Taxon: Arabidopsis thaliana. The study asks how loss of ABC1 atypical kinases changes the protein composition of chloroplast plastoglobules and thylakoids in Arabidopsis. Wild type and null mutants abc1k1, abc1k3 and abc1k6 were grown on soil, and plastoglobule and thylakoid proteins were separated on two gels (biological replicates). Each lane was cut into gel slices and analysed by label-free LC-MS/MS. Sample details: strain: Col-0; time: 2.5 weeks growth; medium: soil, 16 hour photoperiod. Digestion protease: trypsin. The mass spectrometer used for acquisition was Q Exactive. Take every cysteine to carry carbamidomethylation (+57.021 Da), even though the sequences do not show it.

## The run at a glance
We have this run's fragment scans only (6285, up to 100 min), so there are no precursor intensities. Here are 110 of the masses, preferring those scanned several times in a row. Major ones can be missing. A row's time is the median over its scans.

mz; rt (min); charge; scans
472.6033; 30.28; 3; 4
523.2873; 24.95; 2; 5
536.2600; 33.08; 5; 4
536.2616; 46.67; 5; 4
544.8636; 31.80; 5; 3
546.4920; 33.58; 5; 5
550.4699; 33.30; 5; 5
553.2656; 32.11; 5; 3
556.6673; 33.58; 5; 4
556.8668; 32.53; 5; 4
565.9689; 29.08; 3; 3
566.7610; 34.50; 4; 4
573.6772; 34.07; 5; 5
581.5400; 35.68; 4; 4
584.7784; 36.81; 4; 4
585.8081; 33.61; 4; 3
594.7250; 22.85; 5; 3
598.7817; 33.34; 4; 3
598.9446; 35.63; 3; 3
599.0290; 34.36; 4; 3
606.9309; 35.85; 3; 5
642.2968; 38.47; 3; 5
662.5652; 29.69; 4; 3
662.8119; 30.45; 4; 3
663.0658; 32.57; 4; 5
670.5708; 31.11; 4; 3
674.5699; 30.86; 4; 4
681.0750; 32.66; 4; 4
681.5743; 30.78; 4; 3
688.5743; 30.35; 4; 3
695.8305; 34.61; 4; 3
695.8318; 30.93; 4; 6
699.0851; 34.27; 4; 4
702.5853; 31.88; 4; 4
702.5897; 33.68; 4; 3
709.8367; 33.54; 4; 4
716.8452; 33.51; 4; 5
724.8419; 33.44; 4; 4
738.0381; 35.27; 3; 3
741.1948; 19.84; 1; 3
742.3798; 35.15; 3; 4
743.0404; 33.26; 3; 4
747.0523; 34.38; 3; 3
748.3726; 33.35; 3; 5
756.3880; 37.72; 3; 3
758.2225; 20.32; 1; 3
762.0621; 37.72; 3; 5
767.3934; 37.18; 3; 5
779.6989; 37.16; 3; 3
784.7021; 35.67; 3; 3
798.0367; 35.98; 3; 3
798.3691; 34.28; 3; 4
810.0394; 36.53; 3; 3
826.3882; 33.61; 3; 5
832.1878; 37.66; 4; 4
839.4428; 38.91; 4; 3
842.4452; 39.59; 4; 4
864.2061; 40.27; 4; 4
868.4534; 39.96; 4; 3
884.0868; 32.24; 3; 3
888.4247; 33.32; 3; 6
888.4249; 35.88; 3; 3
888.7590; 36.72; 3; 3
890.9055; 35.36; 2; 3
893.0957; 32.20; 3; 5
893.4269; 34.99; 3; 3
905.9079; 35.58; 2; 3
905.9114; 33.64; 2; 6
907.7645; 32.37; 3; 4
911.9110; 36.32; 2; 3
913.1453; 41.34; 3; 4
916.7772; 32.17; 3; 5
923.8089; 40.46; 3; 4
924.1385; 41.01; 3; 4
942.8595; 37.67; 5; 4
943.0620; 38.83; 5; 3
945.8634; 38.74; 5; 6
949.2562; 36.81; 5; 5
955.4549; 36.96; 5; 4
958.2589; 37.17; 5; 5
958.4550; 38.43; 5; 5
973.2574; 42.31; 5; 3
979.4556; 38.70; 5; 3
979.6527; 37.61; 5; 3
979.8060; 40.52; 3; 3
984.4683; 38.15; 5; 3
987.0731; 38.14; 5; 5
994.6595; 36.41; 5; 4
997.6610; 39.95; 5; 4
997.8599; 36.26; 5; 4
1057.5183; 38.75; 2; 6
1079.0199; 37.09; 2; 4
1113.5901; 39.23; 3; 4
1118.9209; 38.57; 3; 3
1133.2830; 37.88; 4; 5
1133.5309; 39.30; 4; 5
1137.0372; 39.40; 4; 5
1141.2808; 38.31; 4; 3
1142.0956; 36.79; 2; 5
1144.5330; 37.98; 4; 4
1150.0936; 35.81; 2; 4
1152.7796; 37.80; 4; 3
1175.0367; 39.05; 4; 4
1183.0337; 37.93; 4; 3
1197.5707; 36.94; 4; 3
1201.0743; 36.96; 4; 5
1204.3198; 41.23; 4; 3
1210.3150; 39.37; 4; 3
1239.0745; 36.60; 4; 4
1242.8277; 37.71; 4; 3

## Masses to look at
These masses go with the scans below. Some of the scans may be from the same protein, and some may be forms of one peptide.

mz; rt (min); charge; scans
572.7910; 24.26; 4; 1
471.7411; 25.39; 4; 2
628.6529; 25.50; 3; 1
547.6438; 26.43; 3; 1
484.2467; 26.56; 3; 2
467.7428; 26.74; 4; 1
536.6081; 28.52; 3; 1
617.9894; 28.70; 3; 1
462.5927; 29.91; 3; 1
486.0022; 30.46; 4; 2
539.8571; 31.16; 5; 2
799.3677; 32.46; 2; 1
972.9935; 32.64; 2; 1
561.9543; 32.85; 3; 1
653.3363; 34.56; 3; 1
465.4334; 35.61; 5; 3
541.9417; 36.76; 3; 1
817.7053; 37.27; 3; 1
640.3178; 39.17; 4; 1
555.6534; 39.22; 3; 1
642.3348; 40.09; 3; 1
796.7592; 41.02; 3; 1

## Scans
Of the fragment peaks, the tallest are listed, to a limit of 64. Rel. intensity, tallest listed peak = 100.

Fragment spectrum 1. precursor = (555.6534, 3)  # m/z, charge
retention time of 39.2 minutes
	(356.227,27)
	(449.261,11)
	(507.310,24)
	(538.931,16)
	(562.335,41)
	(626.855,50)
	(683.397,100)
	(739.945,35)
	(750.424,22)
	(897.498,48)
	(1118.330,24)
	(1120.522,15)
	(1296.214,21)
Peak identities:
- 507.310: y4
- 562.335: y9++
- 626.855: y10++
- 683.397: y11++
- 739.945: y12++
- 750.424: y6
- 897.498: y7
Sequence: DALIELLFKDGKFR - 99%
Source protein: Protein ACTIVITY OF BC1 COMPLEX KINASE 3, chloroplastic (ABC1K3, Q9MA15)

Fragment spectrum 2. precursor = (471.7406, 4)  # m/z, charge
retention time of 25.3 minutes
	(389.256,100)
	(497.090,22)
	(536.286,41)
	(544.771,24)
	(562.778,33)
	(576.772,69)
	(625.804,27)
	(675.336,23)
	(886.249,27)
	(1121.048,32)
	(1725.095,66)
Peak identities:
- 389.256: y3
- 536.286: y4
- 576.772: b10++
Sequence: YKDDQKGM[Oxidation]IGPVM[Oxidation]ITR - 60%; another sequence or form - 40%
Source protein: Myrosinase 1 (TGG1, P37702), if the peptide is right

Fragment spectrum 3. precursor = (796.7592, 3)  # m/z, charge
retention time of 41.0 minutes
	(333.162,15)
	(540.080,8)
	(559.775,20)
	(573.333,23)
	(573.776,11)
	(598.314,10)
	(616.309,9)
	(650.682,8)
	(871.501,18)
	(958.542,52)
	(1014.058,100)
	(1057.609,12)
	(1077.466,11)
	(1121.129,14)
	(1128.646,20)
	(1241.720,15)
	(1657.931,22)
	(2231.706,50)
Peak identities:
- 573.333: y5
- 573.776: b12++
- 871.501: y8
- 958.542: y9
- 1014.058: y20++
- 1057.609: y10
- 1128.646: y11
- 1241.720: y12
Sequence: M[Oxidation]GGVGGGMLRDVLAVSANLPTLSR isolated at M+1 - 90%
Source protein: Phytyl ester synthase 2, chloroplastic (PES2, Q9LW26)

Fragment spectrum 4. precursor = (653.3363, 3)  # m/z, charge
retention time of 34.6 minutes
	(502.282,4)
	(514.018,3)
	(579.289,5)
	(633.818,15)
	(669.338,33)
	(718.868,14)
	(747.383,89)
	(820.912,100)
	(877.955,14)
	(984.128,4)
Peak identities:
- 502.282: y5
- 633.818: y12++
- 669.338: y13++
- 718.868: y14++
- 747.383: y15++
- 820.912: y16++
Sequence: GFIFGVASSAYQVEGGRGR - 90%
Source protein: Myrosinase 1 (TGG1, P37702)

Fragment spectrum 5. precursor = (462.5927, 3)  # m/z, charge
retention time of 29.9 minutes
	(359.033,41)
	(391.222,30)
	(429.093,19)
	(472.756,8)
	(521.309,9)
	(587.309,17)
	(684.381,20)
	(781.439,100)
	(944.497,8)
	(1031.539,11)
Peak identities:
- 391.222: y6++
- 472.756: y7++
- 587.309: y10++
- 684.381: y5
- 781.439: y6
- 944.497: y7
- 1031.539: y8
Sequence: VLAASYPYFAKR - 90%
Source protein: Protein ACTIVITY OF BC1 COMPLEX KINASE 3, chloroplastic (ABC1K3, Q9MA15)

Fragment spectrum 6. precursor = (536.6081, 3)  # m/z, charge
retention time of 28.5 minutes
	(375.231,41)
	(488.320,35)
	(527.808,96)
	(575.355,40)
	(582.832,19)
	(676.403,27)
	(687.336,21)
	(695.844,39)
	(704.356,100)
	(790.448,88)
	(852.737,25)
Peak identities:
- 375.231: y3
- 488.320: y4
- 575.355: y5
- 676.403: y6
- 695.844: y12-NH3++
- 704.356: y12++
- 790.448: y7
Sequence: SLDEMNKNTSILSR - 90%
Source protein: MAR-binding filament-like protein 1 (MFP1, Q9LW85)

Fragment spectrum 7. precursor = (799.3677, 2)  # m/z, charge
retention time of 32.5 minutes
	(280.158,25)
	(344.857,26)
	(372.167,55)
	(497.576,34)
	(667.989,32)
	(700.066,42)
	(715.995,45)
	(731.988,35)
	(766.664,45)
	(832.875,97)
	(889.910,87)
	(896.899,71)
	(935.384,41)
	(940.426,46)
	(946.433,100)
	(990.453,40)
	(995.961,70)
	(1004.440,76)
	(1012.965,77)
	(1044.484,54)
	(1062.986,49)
Peak identities: none
Sequence: no peptide assigned

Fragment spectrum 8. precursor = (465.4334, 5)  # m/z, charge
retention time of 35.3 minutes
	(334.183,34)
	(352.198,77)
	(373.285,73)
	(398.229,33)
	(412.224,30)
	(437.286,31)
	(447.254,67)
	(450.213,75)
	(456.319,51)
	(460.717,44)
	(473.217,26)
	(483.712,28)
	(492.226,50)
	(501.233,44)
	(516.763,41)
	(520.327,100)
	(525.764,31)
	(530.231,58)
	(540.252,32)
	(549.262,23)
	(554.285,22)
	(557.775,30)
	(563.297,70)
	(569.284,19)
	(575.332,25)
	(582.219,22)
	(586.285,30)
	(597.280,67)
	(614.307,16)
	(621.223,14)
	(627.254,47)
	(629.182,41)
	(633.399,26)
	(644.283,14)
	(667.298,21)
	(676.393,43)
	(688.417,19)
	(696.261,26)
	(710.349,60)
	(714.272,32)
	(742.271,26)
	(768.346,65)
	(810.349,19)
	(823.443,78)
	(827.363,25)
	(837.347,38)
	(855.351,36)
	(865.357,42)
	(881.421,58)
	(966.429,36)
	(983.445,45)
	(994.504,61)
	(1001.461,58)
Peak identities:
- 352.198: int. ITH
- 373.285: y3
- 412.224: b7++
- 450.213: int. THPN
- 456.319: y4-CH4SO
- 473.217: int. PNFN
- 492.226: y8-H2O++
- 501.233: y8++
- 549.262: y9-NH3++
- 557.775: y9++
- 633.399: y5
- 644.283: int. PNFNGN
- 823.443: b7
- 837.347: b15-NH3++
- 881.421: y15++
- 983.445: y8-H2O
- 994.504: b9
- 1001.461: y8
Sequence: IITHPNFNGNTLDNDIM[Oxidation]LIK, carrying an aluminium ion in place of three protons (+23.958 Da) at an undetermined site - 40%; another sequence or form - 60%
Source protein: Trypsin (P00761, Sus scrofa), a common contaminant, if the peptide is right

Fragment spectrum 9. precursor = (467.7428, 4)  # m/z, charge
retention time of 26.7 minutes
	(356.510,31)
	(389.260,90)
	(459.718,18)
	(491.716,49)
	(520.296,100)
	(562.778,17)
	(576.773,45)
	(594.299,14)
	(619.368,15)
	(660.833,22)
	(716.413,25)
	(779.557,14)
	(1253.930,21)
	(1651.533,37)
Peak identities:
- 491.716: b8++
- 520.296: y4
- 576.773: b10++
- 619.368: y5
- 716.413: y6
Sequence: YKDDQKGM[Oxidation]IGPVMITR - 90%
Source protein: Myrosinase 1 (TGG1, P37702)

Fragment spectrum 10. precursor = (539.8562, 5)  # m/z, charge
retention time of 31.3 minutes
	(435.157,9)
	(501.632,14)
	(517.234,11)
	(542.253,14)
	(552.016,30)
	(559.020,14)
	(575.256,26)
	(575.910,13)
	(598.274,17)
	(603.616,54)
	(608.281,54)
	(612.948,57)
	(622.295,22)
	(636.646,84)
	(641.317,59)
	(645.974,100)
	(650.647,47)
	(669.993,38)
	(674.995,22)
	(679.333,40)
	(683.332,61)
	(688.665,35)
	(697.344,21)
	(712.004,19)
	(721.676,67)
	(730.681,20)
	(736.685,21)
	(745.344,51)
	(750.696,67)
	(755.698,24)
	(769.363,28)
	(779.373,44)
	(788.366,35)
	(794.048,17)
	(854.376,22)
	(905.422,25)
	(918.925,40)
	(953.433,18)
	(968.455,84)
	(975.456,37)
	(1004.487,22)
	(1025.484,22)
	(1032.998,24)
Peak identities: none
Sequence: no peptide assigned

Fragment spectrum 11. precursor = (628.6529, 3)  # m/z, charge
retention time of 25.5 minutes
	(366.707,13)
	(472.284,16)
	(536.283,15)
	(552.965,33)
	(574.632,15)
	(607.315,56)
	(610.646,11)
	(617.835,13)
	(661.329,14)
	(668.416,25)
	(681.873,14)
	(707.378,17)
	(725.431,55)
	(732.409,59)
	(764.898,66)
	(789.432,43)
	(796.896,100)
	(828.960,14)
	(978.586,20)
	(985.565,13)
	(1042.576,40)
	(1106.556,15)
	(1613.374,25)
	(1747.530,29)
Peak identities:
- 366.707: y6++
- 472.284: y4-CH4SO
- 536.283: y4
- 607.315: precursor-CH4SO+++
- 617.835: y11++
- 681.873: y12++
- 725.431: y7-CH4SO
- 732.409: y6
- 764.898: y14-CH4SO++
- 789.432: y7
- 796.896: y14++
- 1042.576: y10-CH4SO
- 1106.556: y10
Sequence: YKDDQKGM[Oxidation]IGPVM[Oxidation]ITR - 90%
Source protein: Myrosinase 1 (TGG1, P37702)

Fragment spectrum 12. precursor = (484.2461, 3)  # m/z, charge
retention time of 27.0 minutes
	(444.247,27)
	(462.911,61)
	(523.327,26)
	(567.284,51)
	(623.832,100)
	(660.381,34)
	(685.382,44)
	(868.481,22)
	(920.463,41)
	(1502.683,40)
Peak identities:
- 462.911: precursor-CH4SO+++
- 523.327: y4
- 623.832: y10++
- 660.381: y5
- 920.463: y7
Sequence: GM[Oxidation]LNVMEHFKTK - 90%
Source protein: Myrosinase 2 (TGG2, Q9C5C2)

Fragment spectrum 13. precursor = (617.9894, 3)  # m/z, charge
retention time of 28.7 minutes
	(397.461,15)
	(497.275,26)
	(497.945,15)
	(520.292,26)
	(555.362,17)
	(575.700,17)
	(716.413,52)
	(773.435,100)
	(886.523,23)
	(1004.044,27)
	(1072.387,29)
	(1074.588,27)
Peak identities:
- 520.292: y4
- 716.413: y6
- 773.435: y7
- 886.523: y8
- 1074.588: y10
Sequence: YKDDQKGMIGPVMITR - 90%
Source protein: Myrosinase 1 (TGG1, P37702)

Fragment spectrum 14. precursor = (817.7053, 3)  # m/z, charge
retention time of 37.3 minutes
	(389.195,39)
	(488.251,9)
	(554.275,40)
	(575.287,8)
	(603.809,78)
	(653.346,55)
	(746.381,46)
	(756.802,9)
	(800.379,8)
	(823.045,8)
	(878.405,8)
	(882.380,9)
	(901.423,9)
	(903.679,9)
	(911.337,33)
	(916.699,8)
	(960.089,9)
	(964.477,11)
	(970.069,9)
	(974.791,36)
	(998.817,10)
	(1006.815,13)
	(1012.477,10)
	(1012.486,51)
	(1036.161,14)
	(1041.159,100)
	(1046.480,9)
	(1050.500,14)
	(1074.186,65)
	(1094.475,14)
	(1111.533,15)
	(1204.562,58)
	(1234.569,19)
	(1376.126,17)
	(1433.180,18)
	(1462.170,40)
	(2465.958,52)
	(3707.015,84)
Peak identities: none
Sequence: no reliable match

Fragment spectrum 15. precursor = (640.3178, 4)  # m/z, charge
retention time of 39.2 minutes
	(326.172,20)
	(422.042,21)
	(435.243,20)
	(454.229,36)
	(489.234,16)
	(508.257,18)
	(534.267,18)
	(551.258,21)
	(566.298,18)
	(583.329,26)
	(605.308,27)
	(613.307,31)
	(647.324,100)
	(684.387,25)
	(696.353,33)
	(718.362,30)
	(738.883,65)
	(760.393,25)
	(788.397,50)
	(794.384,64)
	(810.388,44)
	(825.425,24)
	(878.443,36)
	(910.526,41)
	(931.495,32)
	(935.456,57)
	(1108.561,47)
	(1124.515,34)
Peak identities:
- 326.172: int. PDI
- 435.243: y3
- 583.329: y5-CH4SO
- 613.307: y10++
- 647.324: y5
- 788.397: b6
- 810.388: y6
- 935.456: b7
Sequence: IFFHGWFMGPLTEGKYPDIM[Oxidation]R - 90%
Source protein: Myrosinase 1 (TGG1, P37702)

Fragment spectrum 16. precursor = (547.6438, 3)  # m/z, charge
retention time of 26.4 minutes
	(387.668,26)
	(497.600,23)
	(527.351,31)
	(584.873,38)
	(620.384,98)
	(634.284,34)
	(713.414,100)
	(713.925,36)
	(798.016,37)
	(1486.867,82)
Peak identities:
- 527.351: y9++
- 584.873: y10++
- 620.384: y11++
- 713.414: y13++
Sequence: TNGEADITKPLLGRR - 90%
Source protein: ABC transporter C family member 14 (ABCC14, Q9LZJ5)

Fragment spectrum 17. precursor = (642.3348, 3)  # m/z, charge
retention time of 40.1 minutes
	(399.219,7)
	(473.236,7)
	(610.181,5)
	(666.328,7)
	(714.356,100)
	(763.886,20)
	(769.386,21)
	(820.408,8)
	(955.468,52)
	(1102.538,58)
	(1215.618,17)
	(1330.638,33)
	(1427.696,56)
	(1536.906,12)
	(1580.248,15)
Peak identities:
- 399.219: b4
- 714.356: y11++
- 763.886: y12++
- 769.386: y6
- 955.468: y7
- 1102.538: y8
- 1215.618: y9
- 1330.638: y10
- 1427.696: y11
Sequence: ADVLVPDIFWDYTSRK - 90%
Source protein: Protein ACTIVITY OF BC1 COMPLEX KINASE 3, chloroplastic (ABC1K3, Q9MA15)

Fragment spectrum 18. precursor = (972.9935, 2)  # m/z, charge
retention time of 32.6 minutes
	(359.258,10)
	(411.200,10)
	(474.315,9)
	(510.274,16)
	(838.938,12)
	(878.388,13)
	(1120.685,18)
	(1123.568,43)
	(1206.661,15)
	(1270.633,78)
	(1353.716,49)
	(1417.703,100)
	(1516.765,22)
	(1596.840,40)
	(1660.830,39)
Peak identities:
- 411.200: b5-H2O
- 510.274: b6-H2O
- 1123.568: y10
- 1270.633: y11
- 1417.703: y12
- 1516.765: y13
- 1660.830: y15
Sequence: NAVGSVFFSTM[Oxidation]EDGKIVK - 90%
Source protein: Phytyl ester synthase 1, chloroplastic (PES1, Q9ZVN2)

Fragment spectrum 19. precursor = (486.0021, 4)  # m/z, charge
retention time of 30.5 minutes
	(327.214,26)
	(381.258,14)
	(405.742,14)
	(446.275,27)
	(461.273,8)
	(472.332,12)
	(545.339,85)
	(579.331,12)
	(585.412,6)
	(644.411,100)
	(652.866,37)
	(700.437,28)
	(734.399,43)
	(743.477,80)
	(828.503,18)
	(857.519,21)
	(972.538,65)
Peak identities:
- 461.273: y4
- 579.331: y11++
- 652.866: y12++
- 734.399: y13++
- 972.538: y9
Sequence: FYYYFGKPIETAGKEK - 90%
Source protein: Phytyl ester synthase 2, chloroplastic (PES2, Q9LW26)

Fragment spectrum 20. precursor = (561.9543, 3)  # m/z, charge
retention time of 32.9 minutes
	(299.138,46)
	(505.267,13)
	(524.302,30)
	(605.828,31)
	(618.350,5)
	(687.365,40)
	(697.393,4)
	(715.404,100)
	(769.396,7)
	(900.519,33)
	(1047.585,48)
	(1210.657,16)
Relative to scan 19, the neutral mass is about 257.14 Da lighter. Moved by the same mass, divided by the ion's charge: that scan's y9 to 715.404 (y7 here), y12++ to 524.302 (y10++ here), y13++ to 605.828 (y11++ here).
Peak identities:
- 505.267: y5
- 524.302: y10++
- 605.828: y11++
- 618.350: y6
- 687.365: y12++
- 697.393: y7-H2O
- 715.404: y7
- 900.519: y9
- 1047.585: y10
- 1210.657: y11
Sequence: FYYYFGKPIETAGK - 99%
Source protein: Phytyl ester synthase 2, chloroplastic (PES2, Q9LW26)

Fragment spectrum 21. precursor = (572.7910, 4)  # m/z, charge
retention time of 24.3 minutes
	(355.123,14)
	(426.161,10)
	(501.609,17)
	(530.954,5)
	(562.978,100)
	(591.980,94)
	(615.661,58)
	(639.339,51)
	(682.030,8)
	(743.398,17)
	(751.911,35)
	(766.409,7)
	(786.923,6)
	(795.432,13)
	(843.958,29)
Peak identities:
- 355.123: b4-H2O
- 426.161: b5-H2O
- 501.609: y13+++
- 562.978: y15+++
- 591.980: y16+++
- 615.661: y17+++
- 639.339: y18+++
- 682.030: y20+++
- 743.398: y13-NH3++
- 751.911: y13++
- 786.923: y14-NH3++
- 795.432: y14++
- 843.958: y15++
Sequence: EDGAAASPSPSSRPASVVQYRR - 90%
Source protein: Protein ACTIVITY OF BC1 COMPLEX KINASE 3, chloroplastic (ABC1K3, Q9MA15)

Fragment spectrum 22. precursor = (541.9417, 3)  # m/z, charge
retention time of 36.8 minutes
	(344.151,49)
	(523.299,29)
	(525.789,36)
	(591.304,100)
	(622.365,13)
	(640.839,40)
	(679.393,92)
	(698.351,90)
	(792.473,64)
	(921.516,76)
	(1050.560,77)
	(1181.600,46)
Peak identities:
- 523.299: y4
- 525.789: y9++
- 591.304: y10++
- 622.365: y5
- 640.839: y11++
- 679.393: y6
- 698.351: y12++
- 792.473: y7
- 921.516: y8
- 1050.560: y9
- 1181.600: y10
Sequence: DLDVMEELGVKGYR - 99%
Source protein: Myrosinase 2 (TGG2, Q9C5C2)

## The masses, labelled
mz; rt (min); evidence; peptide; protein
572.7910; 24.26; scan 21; EDGAAASPSPSSRPASVVQYRR; ABC1K3
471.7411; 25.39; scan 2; YKDDQKGM[Oxidation]IGPVM[Oxidation]ITR (uncertain); TGG1, if the peptide is right
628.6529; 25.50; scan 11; YKDDQKGM[Oxidation]IGPVM[Oxidation]ITR; TGG1
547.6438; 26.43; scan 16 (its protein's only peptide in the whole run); TNGEADITKPLLGRR; ABCC14 (rests on one peptide)
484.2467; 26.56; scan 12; GM[Oxidation]LNVMEHFKTK; TGG2
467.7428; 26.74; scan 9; YKDDQKGM[Oxidation]IGPVMITR; TGG1
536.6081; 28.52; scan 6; SLDEMNKNTSILSR; MFP1
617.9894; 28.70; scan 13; YKDDQKGMIGPVMITR; TGG1
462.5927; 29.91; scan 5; VLAASYPYFAKR; ABC1K3
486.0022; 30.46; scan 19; FYYYFGKPIETAGKEK; PES2
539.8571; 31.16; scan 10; unknown; -
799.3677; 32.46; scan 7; unknown; -
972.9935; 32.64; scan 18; NAVGSVFFSTM[Oxidation]EDGKIVK; PES1
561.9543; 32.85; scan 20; FYYYFGKPIETAGK; PES2
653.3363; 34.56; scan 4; GFIFGVASSAYQVEGGRGR; TGG1
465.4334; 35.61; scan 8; IITHPNFNGNTLDNDIM[Oxidation]LIK and an aluminium ion in place of three protons (+23.958 Da), position not fixed by the fragments (only a guess); Trypsin (P00761) of Sus scrofa, a contaminant, if the peptide is right
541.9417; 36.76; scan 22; DLDVMEELGVKGYR; TGG2
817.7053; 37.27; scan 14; unknown; -
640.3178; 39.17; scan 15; IFFHGWFMGPLTEGKYPDIM[Oxidation]R; TGG1
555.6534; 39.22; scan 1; DALIELLFKDGKFR; ABC1K3
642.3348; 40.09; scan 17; ADVLVPDIFWDYTSRK; ABC1K3
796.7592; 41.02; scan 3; M[Oxidation]GGVGGGMLRDVLAVSANLPTLSR isolated at M+1; PES2

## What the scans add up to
- Scans 1, 5, 17 and 21: 4 peptides of Protein ACTIVITY OF BC1 COMPLEX KINASE 3, chloroplastic (ABC1K3, Q9MA15). These scans cover residues 52-73, 315-330, 512-523 and 534-547 of its 711 residues.
- Scans 3, 19 and 20: 3 peptides of Phytyl ester synthase 2, chloroplastic (PES2, Q9LW26). These scans cover residues 273-296 and 627-642 of its 701 residues.
- Scans 4, 9, 11, 13 and 15: 3 peptides of Myrosinase 1 (TGG1, P37702). These scans cover residues 46-64, 263-278 and 298-318 of its 541 residues. Scan 2 may belong here too.
- Scans 12 and 22: 2 peptides of Myrosinase 2 (TGG2, Q9C5C2). These scans cover residues 112-125 and 409-420 of its 547 residues.